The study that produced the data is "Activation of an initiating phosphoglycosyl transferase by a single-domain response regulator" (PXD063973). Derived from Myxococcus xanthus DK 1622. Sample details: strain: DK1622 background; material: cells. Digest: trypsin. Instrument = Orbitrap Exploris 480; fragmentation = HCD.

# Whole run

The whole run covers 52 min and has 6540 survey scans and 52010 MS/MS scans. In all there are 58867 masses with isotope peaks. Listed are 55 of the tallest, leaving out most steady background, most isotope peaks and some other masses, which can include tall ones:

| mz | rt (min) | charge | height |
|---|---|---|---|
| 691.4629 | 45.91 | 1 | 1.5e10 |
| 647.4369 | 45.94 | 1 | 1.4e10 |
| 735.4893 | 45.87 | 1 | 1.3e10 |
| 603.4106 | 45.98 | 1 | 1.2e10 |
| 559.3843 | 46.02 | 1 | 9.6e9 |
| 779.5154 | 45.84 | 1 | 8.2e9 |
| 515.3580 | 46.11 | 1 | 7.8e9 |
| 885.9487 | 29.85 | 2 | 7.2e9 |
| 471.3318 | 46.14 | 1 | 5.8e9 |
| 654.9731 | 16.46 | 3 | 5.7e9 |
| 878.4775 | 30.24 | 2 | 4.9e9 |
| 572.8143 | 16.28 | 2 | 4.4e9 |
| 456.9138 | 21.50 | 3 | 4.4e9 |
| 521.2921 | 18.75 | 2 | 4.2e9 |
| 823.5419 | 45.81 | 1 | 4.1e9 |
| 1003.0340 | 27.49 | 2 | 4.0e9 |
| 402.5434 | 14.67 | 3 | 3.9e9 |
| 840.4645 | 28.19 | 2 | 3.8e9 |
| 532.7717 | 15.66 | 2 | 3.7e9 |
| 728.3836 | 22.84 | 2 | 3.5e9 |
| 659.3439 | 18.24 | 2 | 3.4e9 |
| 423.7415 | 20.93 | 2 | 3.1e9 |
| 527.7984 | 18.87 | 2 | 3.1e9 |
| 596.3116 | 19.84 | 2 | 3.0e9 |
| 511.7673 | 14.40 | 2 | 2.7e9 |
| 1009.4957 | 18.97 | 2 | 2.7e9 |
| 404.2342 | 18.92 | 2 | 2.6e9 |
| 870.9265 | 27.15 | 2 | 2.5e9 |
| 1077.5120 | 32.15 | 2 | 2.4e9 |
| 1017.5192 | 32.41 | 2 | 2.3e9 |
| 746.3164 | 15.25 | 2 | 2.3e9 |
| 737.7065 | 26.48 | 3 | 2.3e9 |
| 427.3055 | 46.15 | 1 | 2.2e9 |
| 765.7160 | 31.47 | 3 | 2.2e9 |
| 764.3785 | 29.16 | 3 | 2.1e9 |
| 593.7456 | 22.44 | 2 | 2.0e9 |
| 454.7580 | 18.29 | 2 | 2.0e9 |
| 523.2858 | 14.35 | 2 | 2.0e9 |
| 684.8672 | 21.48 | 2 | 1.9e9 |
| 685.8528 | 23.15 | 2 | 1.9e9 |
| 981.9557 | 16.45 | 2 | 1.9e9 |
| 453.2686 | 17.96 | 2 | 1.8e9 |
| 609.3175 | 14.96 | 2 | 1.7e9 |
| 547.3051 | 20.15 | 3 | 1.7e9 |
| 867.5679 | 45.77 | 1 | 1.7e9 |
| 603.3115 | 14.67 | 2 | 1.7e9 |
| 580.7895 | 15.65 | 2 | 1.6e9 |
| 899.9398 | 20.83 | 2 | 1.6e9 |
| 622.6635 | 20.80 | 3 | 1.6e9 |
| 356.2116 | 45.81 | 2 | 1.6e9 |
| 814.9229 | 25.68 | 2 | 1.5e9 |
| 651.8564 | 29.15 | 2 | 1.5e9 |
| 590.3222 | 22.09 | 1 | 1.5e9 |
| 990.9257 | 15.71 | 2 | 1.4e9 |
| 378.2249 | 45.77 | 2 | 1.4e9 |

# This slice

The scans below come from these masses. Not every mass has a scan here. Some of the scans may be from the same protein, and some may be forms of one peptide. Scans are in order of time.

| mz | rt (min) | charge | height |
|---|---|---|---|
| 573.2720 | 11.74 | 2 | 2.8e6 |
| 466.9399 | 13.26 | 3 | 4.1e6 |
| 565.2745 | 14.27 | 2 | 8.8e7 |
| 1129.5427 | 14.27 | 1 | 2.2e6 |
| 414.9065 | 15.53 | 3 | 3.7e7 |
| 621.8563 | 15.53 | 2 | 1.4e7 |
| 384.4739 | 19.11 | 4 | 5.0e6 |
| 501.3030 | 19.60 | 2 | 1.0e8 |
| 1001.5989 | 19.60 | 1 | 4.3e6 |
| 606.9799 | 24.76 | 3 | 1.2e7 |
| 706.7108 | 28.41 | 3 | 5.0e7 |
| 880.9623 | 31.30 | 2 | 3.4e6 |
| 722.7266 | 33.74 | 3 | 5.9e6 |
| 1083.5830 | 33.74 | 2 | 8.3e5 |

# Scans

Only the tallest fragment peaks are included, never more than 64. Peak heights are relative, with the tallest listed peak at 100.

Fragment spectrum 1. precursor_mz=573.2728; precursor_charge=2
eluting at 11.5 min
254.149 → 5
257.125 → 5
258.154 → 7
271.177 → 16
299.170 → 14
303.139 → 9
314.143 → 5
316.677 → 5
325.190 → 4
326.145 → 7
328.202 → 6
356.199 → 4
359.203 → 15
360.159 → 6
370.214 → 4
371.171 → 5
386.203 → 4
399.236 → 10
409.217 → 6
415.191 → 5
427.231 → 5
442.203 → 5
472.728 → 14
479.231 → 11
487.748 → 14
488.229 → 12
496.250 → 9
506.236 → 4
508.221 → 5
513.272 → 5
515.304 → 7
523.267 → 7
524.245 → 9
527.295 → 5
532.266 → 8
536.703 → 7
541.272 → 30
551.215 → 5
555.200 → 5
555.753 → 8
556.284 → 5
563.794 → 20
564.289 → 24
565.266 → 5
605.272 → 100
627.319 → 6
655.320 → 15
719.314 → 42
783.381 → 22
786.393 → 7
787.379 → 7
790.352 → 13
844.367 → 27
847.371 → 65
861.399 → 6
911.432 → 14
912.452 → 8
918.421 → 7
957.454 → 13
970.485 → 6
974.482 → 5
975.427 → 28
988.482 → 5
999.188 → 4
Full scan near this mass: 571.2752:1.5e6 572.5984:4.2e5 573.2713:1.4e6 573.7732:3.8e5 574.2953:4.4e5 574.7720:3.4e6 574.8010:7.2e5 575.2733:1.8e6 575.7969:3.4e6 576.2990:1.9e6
Sequence: GLGAGANPEM[+15.9949]GR (prob. 0.99)
Source protein: Cell division protein FtsZ (ftsZ, Q1D0T7)
Fragment assignments: 508.221 = y4+ | 605.272 = y5+ | 719.314 = y6+ | 360.159 = y6++ | 790.352 = y7+ | 847.371 = y8+ | 918.421 = y9+ | 975.427 = y10+ | 488.229 = y10++ | 299.170 = b4+ | 356.199 = b5+ | 427.231 = b6+ | 541.272 = b7+ | 655.320 = y6-CH4SO+ | 415.191 = y8-H2O++ | 911.432 = y10-CH4SO+ | 409.217 = b6-H2O+ | 523.267 = b7-H2O+ | 524.245 = b7-NH3+ | 271.177 = a4+ | 399.236 = a6+ | 257.125 = int. GAGA

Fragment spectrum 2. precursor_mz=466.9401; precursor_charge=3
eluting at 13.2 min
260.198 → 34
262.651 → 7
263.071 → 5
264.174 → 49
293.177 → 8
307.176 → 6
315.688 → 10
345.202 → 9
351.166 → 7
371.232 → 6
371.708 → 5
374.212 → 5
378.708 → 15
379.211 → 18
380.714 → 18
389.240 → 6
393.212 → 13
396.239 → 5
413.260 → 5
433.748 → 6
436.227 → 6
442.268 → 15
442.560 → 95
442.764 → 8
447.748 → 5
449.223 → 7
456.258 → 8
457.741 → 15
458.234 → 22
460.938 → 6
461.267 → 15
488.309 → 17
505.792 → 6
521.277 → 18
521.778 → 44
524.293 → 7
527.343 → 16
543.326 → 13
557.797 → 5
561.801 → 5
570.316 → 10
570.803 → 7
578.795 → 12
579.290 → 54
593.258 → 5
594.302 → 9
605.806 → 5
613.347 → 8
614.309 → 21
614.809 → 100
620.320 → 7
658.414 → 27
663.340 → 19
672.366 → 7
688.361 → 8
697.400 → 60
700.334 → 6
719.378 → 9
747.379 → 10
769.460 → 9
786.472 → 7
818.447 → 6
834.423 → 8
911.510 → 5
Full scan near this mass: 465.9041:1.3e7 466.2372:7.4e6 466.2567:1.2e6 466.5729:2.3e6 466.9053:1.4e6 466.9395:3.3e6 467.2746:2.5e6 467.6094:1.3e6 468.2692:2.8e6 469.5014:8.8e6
Sequence: RKQAEQGIVELK (prob. 0.99)
Source protein: Cell division protein FtsZ (ftsZ, Q1D0T7)
Fragment assignments: 260.198 = y2+ | 389.240 = y3+ | 488.309 = y4+ | 658.414 = y6+ | 786.472 = y7+ | 413.260 = b3+ | 613.347 = b5+ | 307.176 = b5++ | 911.510 = b8+ | 456.258 = b8++ | 505.792 = b9++ | 570.316 = b10++ | 371.232 = y3-H2O+ | 396.239 = b3-NH3+ | 447.748 = b8-NH3++ | 561.801 = b10-NH3++ | 460.938 = precursor-H2O+++ | 461.267 = precursor-NH3+++

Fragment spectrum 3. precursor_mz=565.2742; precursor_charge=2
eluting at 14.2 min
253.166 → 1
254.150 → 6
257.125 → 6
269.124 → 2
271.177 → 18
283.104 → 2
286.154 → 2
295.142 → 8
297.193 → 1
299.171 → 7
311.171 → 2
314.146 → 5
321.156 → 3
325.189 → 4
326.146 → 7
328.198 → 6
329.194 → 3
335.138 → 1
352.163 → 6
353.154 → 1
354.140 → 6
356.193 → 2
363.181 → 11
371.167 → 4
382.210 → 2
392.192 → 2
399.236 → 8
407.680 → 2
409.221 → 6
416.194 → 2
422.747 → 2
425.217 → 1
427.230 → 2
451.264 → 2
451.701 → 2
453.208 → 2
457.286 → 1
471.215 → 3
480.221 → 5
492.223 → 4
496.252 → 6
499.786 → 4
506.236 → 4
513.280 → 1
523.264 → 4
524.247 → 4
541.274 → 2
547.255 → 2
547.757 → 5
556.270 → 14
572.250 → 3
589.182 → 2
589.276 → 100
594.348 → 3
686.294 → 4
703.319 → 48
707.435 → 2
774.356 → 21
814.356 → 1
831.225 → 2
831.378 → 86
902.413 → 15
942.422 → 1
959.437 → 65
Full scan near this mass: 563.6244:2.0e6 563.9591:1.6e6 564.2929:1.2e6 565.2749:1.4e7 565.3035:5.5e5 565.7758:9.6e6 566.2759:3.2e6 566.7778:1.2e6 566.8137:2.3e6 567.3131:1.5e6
Relative to scan 1, this peptide measures about 16.00 Da lighter. The peaks in common include scan 1's b4+, b5+, b6+ and b7+. Moved by the same mass, divided by the ion's charge: that scan's y4+ to 492.223, y5+ to 589.276, y6+ to 703.319, y6++ to 352.163, y7+ to 774.356.
Sequence: GLGAGANPEMGR (prob. 0.99)
Source protein: Cell division protein FtsZ (ftsZ, Q1D0T7)
Fragment assignments: 363.181 = y3+ | 492.223 = y4+ | 589.276 = y5+ | 703.319 = y6+ | 352.163 = y6++ | 774.356 = y7+ | 831.378 = y8+ | 416.194 = y8++ | 902.413 = y9+ | 959.437 = y10+ | 480.221 = y10++ | 299.171 = b4+ | 356.193 = b5+ | 427.230 = b6+ | 541.274 = b7+ | 572.250 = y5-NH3+ | 686.294 = y6-NH3+ | 814.356 = y8-NH3+ | 407.680 = y8-NH3++ | 471.215 = y10-H2O++ | 409.221 = b6-H2O+ | 523.264 = b7-H2O+ | 524.247 = b7-NH3+ | 271.177 = a4+ | 328.198 = a5+ | 399.236 = a6+ | 513.280 = a7+ | 556.270 = precursor-H2O++ | 257.125 = int. GAGA | 314.146 = int. AGAN

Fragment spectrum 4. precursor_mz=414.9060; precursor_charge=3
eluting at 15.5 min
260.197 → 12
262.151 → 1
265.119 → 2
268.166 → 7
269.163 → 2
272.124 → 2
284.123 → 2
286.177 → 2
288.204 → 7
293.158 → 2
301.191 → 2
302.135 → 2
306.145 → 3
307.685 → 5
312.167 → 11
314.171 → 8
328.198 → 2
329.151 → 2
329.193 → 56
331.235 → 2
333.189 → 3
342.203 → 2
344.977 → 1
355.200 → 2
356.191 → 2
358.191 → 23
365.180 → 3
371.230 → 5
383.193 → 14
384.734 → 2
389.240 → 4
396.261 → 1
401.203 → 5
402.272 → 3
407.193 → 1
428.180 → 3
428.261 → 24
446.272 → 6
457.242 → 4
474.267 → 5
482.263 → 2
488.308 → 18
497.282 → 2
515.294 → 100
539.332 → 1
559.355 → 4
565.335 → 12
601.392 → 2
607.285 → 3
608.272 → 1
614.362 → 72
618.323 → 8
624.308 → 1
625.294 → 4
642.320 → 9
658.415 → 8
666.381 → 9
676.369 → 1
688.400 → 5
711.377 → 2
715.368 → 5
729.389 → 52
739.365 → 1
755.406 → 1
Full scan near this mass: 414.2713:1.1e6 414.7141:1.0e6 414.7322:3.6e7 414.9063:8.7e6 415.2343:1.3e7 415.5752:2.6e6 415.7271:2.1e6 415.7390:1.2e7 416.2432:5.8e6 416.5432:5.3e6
Against scan 2, this peptide measures about 156.10 Da lighter. The peaks in common include scan 2's y2+, y3+, y4+ and y6+. Shifted by that mass: scan 2's b5+ to 457.242 (b4+ here), b8+ to 755.406 (b7+ here).
Sequence: KQAEQGIVELK (prob. 0.90)
Source protein: Cell division protein FtsZ (ftsZ, Q1D0T7)
Fragment assignments: 260.197 = y2+ | 389.240 = y3+ | 488.308 = y4+ | 601.392 = y5+ | 658.415 = y6+ | 328.198 = b3+ | 457.242 = b4+ | 642.320 = b6+ | 755.406 = b7+ | 371.230 = y3-H2O+ | 384.734 = y7-H2O++ | 624.308 = b6-H2O+ | 625.294 = b6-NH3+

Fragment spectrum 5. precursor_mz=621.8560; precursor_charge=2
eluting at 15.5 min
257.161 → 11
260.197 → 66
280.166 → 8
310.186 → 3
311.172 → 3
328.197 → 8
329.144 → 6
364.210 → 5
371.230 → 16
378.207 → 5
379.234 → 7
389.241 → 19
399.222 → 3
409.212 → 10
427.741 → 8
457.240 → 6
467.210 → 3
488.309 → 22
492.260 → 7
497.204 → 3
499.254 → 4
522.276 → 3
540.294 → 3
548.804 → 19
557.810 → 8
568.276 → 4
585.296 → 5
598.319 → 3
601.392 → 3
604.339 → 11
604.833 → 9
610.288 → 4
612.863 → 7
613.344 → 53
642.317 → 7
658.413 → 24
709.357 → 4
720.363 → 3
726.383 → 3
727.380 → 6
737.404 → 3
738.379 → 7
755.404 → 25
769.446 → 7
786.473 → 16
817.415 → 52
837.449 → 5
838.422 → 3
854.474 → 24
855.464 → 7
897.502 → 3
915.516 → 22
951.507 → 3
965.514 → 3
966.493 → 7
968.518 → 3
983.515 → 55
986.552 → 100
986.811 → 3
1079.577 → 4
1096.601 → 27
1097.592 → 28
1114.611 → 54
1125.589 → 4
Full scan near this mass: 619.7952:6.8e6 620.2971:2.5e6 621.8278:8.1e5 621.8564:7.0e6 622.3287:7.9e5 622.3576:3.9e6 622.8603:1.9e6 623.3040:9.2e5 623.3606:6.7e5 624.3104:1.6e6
The same neutral mass as scan 4, at another charge and at about the same time. The peaks in common include that scan's b4+, b6+, b7+, y2+, y3+, y4+, y5+ and y6+.
Sequence: KQAEQGIVELK (prob. 0.99)
Source protein: Cell division protein FtsZ (ftsZ, Q1D0T7)
Fragment assignments: 260.197 = y2+ | 389.241 = y3+ | 488.309 = y4+ | 601.392 = y5+ | 658.413 = y6+ | 786.473 = y7+ | 915.516 = y8+ | 986.552 = y9+ | 1114.611 = y10+ | 557.810 = y10++ | 257.161 = b2+ | 328.197 = b3+ | 457.240 = b4+ | 585.296 = b5+ | 642.317 = b6+ | 755.404 = b7+ | 378.207 = b7++ | 854.474 = b8+ | 427.741 = b8++ | 983.515 = b9+ | 492.260 = b9++ | 1096.601 = b10+ | 548.804 = b10++ | 371.230 = y3-H2O+ | 769.446 = y7-NH3+ | 897.502 = y8-H2O+ | 1097.592 = y10-NH3+ | 310.186 = b3-H2O+ | 311.172 = b3-NH3+ | 568.276 = b5-NH3+ | 738.379 = b7-NH3+ | 837.449 = b8-NH3+ | 965.514 = b9-H2O+ | 966.493 = b9-NH3+ | 1079.577 = b10-NH3+ | 540.294 = b10-NH3++ | 613.344 = precursor-NH3++ | 329.144 = int. QAE | 399.222 = int. GIVE

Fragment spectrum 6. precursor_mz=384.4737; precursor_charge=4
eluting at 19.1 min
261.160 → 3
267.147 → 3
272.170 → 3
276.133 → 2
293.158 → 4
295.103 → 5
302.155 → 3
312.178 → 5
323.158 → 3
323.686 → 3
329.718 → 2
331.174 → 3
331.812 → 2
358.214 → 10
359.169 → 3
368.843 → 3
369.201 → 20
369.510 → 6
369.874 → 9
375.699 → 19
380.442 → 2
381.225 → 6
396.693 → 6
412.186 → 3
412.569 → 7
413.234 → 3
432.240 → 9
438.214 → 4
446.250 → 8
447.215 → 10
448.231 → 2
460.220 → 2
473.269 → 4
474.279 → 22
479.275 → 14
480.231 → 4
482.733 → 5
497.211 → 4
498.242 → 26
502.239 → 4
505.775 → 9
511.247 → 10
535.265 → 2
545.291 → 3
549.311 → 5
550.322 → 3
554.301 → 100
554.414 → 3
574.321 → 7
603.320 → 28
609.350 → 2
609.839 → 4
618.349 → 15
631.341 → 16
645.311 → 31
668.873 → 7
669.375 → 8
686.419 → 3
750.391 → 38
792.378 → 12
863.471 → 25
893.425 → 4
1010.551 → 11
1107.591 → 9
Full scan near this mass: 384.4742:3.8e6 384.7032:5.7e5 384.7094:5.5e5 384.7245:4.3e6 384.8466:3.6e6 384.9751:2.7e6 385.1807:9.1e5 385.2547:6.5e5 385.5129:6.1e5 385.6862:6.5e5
Sequence: VVTKPFLFEGNKR (prob. 0.99)
Source protein: Cell division protein FtsZ (ftsZ, Q1D0T7)
Fragment assignments: 474.279 = y4+ | 603.320 = y5+ | 750.391 = y6+ | 375.699 = y6++ | 863.471 = y7+ | 432.240 = y7++ | 1010.551 = y8+ | 505.775 = y8++ | 1107.591 = y9+ | 554.301 = y9++ | 369.874 = y9+++ | 618.349 = y10++ | 412.569 = y10+++ | 668.873 = y11++ | 446.250 = y11+++ | 479.275 = y12+++ | 293.158 = y5-H2O++ | 545.291 = y9-H2O++ | 609.350 = y10-H2O++ | 609.839 = y10-NH3++ | 261.160 = int. FL | 358.214 = int. PFL | 669.375 = y11++ isotope

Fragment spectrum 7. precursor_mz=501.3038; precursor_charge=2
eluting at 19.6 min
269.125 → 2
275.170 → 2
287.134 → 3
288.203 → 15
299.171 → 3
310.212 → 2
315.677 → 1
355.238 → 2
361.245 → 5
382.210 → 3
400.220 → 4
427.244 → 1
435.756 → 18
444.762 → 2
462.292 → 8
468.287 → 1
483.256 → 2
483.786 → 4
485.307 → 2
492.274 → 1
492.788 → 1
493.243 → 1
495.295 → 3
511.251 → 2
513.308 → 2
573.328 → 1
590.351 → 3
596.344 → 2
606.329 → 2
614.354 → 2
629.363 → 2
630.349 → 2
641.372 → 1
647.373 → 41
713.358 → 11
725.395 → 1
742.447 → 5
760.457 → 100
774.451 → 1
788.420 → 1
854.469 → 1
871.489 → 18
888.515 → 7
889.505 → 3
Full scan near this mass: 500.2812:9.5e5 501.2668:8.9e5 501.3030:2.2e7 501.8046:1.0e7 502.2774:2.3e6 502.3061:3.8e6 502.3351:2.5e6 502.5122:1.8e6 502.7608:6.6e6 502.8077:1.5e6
Sequence: LQLGQTLTK (prob. 0.99)
Source protein: Cell division protein FtsZ (ftsZ, Q1D0T7)
Fragment assignments: 361.245 = y3+ | 462.292 = y4+ | 590.351 = y5+ | 647.373 = y6+ | 760.457 = y7+ | 888.515 = y8+ | 444.762 = y8++ | 355.238 = b3+ | 573.328 = y5-NH3+ | 629.363 = y6-H2O+ | 630.349 = y6-NH3+ | 315.677 = y6-NH3++ | 742.447 = y7-H2O+ | 871.489 = y8-NH3+ | 435.756 = y8-H2O++ | 492.788 = precursor-NH3++ | 269.125 = int. GQT-H2O | 287.134 = int. GQT | 299.171 = int. QLG | 400.220 = int. LGQT

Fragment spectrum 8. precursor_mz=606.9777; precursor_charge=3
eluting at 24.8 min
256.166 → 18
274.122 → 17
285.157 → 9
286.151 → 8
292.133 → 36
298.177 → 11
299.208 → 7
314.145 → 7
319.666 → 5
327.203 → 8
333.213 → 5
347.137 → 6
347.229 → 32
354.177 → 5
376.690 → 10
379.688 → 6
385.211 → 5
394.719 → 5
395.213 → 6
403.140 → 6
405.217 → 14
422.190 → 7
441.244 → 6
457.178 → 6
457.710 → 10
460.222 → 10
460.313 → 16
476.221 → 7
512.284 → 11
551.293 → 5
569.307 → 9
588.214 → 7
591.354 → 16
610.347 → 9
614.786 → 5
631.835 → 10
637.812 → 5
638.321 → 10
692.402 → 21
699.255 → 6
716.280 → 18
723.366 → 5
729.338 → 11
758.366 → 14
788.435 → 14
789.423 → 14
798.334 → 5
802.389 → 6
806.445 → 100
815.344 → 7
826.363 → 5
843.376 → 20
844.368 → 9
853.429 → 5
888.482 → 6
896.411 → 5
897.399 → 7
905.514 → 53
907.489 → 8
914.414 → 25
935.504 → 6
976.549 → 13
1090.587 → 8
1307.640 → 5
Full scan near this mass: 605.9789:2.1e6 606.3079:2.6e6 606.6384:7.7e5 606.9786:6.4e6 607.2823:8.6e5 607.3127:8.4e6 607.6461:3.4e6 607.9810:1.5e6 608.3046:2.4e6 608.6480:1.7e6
Sequence: VVGAGGAGC[+57.0215]NAVNTMILSK (prob. 0.99)
Source protein: Cell division protein FtsZ (ftsZ, Q1D0T7)
Fragment assignments: 347.229 = y3+ | 460.313 = y4+ | 591.354 = y5+ | 692.402 = y6+ | 806.445 = y7+ | 905.514 = y8+ | 976.549 = y9+ | 1090.587 = y10+ | 1307.640 = y12+ | 256.166 = b3+ | 327.203 = b4+ | 441.244 = b6+ | 512.284 = b7+ | 569.307 = b8+ | 729.338 = b9+ | 843.376 = b10+ | 914.414 = b11+ | 788.435 = y7-H2O+ | 789.423 = y7-NH3+ | 394.719 = y7-H2O++ | 395.213 = y7-NH3++ | 888.482 = y8-NH3+ | 802.389 = y17-NH3++ | 551.293 = b8-H2O+ | 896.411 = b11-H2O+ | 299.208 = a4+ | 285.157 = int. NAV | 347.137 = int. NTM | 403.140 = int. AGC[+57.0215]N | 460.222 = int. NTMI

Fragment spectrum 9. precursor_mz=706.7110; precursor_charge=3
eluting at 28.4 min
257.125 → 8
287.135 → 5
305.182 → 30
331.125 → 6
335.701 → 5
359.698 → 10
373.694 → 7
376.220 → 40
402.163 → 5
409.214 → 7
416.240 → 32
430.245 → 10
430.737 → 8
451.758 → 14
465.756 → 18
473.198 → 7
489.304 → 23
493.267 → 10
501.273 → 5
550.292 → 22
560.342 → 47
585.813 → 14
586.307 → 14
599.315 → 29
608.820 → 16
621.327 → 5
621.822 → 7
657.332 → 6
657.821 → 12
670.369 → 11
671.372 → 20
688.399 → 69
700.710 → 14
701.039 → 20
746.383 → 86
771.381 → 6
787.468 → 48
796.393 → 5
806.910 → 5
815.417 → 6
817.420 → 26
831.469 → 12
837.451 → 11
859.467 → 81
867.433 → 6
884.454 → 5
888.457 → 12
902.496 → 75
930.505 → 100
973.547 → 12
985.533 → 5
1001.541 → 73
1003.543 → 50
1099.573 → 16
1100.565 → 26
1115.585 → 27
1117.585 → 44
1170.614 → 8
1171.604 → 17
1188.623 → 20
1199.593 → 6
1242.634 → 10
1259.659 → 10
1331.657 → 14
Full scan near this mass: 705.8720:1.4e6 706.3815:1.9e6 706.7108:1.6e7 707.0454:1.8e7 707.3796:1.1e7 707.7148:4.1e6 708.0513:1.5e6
Sequence: LDRVDFIAANTDVQALAASK (prob. 0.99)
Source protein: Cell division protein FtsZ (ftsZ, Q1D0T7)
Fragment assignments: 305.182 = y3+ | 376.220 = y4+ | 489.304 = y5+ | 560.342 = y6+ | 688.399 = y7+ | 787.468 = y8+ | 902.496 = y9+ | 1003.543 = y10+ | 1117.585 = y11+ | 1188.623 = y12+ | 1259.659 = y13+ | 599.315 = b5+ | 746.383 = b6+ | 373.694 = b6++ | 859.467 = b7+ | 930.505 = b8+ | 465.756 = b8++ | 1001.541 = b9+ | 501.273 = b9++ | 1115.585 = b10+ | 608.820 = b11++ | 1331.657 = b12+ | 815.417 = b15++ | 671.372 = y7-NH3+ | 335.701 = y7-H2O++ | 985.533 = y10-H2O+ | 493.267 = y10-H2O++ | 1099.573 = y11-H2O+ | 1100.565 = y11-NH3+ | 550.292 = y11-H2O++ | 1170.614 = y12-H2O+ | 1171.604 = y12-NH3+ | 585.813 = y12-H2O++ | 586.307 = y12-NH3++ | 1242.634 = y13-NH3+ | 621.327 = y13-H2O++ | 621.822 = y13-NH3++ | 657.332 = b12-H2O++ | 657.821 = b12-NH3++ | 771.381 = b14-NH3++ | 806.910 = b15-NH3++ | 831.469 = a7+ | 973.547 = a9+ | 700.710 = precursor-H2O+++ | 701.039 = precursor-NH3+++ | 257.125 = int. AAN | 287.135 = int. ANT | 331.125 = int. NTD | 402.163 = int. ANTD

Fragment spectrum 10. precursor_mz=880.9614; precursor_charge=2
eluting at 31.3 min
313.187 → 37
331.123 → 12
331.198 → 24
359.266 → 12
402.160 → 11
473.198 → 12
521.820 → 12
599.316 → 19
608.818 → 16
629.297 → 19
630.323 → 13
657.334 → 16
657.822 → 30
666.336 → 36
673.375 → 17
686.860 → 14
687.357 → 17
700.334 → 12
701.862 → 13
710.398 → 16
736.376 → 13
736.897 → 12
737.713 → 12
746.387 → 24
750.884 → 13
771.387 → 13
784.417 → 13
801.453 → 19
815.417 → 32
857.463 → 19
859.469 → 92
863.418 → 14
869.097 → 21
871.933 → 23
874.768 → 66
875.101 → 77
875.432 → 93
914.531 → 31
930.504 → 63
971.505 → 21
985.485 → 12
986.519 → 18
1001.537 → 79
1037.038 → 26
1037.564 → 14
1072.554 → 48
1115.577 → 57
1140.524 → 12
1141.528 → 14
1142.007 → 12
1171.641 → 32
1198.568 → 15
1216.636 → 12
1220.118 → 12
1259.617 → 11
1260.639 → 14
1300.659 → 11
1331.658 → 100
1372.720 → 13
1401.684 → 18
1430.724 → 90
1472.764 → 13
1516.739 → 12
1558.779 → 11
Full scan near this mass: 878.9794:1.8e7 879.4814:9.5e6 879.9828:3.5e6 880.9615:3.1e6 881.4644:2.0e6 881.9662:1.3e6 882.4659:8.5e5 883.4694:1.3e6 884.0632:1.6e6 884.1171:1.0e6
Relative to scan 9, this peptide measures about 357.20 Da lighter. Shared peaks include scan 9's b6+, b7+, b8+, b9+, b10+, b11++, b12+ and b15++. Moved by the same mass: scan 9's y7+ to 331.198 (y3+ here).
Sequence: LDRVDFIAANTDVQAL (prob. 0.99)
Source protein: Cell division protein FtsZ (ftsZ, Q1D0T7)
Fragment assignments: 331.198 = y3+ | 599.316 = b5+ | 746.387 = b6+ | 859.469 = b7+ | 930.504 = b8+ | 1001.537 = b9+ | 1115.577 = b10+ | 1216.636 = b11+ | 608.818 = b11++ | 1331.658 = b12+ | 666.336 = b12++ | 1430.724 = b13+ | 1558.779 = b14+ | 815.417 = b15++ | 313.187 = y3-H2O+ | 1259.617 = y12-H2O+ | 657.334 = b12-H2O++ | 657.822 = b12-NH3++ | 771.387 = b14-NH3++ | 331.123 = int. NTD | 402.160 = int. ANTD

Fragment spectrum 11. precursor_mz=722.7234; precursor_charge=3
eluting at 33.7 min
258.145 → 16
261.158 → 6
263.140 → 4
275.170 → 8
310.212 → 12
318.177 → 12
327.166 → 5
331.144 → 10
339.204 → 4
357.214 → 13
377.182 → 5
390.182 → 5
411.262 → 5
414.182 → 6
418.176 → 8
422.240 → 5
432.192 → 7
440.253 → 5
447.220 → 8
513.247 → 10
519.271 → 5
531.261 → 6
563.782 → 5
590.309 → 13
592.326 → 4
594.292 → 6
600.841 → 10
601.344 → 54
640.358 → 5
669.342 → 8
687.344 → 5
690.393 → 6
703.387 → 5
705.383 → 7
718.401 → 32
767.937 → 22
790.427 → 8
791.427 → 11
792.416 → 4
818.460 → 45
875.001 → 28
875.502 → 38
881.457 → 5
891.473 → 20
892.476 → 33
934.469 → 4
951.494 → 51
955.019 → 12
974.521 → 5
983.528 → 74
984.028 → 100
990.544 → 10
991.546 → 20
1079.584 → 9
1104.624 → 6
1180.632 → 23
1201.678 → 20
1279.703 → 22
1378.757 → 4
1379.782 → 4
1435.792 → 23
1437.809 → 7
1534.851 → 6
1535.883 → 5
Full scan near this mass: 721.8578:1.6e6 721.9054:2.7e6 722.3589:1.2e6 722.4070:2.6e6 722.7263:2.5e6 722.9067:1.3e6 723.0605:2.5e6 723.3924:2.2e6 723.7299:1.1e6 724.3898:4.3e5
Sequence: SLGC[+57.0215]LTVGVVTKPFLFEGNK (prob. 0.99)
Source protein: Cell division protein FtsZ (ftsZ, Q1D0T7)
Fragment assignments: 261.158 = y2+ | 318.177 = y3+ | 447.220 = y4+ | 594.292 = y5+ | 951.494 = y8+ | 1079.584 = y9+ | 1180.632 = y10+ | 1279.703 = y11+ | 640.358 = y11++ | 1435.792 = y13+ | 718.401 = y13++ | 1534.851 = y14+ | 767.937 = y14++ | 818.460 = y15++ | 875.001 = y16++ | 955.019 = y17++ | 983.528 = y18++ | 258.145 = b3+ | 418.176 = b4+ | 531.261 = b5+ | 934.469 = y8-NH3+ | 974.521 = y18-H2O++ | 513.247 = b5-H2O+ | 390.182 = a4+ | 331.144 = int. LGC[+57.0215] | 357.214 = int. TVGV | 432.192 = int. GC[+57.0215]LT | 875.502 = y16++ isotope | 984.028 = y18++ isotope
Further peaks fit a co-eluting peptide: EIPLVTSIAVMNR (2+, m/z 721.90): 519.271 = y4+ | 590.309 = y5+ | 703.387 = y6+ | 790.427 = y7+ | 891.473 = y8+ | 990.544 = y9+

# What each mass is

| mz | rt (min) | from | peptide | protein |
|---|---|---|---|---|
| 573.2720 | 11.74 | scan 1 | GLGAGANPEM[+15.9949]GR | ftsZ |
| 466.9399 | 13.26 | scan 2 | RKQAEQGIVELK | ftsZ |
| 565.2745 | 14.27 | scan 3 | GLGAGANPEMGR | ftsZ |
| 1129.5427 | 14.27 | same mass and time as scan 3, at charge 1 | GLGAGANPEMGR | ftsZ |
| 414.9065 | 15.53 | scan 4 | KQAEQGIVELK | ftsZ |
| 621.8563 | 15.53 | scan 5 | KQAEQGIVELK | ftsZ |
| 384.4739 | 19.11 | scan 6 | VVTKPFLFEGNKR | ftsZ |
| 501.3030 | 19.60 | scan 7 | LQLGQTLTK | ftsZ |
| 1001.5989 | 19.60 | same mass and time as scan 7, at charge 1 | LQLGQTLTK | ftsZ |
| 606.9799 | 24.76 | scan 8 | VVGAGGAGC[+57.0215]NAVNTMILSK | ftsZ |
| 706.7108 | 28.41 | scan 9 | LDRVDFIAANTDVQALAASK | ftsZ |
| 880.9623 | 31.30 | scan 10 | LDRVDFIAANTDVQAL | ftsZ |
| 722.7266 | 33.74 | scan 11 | SLGC[+57.0215]LTVGVVTKPFLFEGNK | ftsZ |
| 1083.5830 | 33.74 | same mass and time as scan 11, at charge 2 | SLGC[+57.0215]LTVGVVTKPFLFEGNK | ftsZ |

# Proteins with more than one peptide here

- Scans 1, 2, 3, 4, 5, 6, 7, 8, 9, 10 and 11: 9 peptides of Cell division protein FtsZ (ftsZ, Q1D0T7). These scans cover residues 15-53, 58-78 and 122-154 of its 405 residues.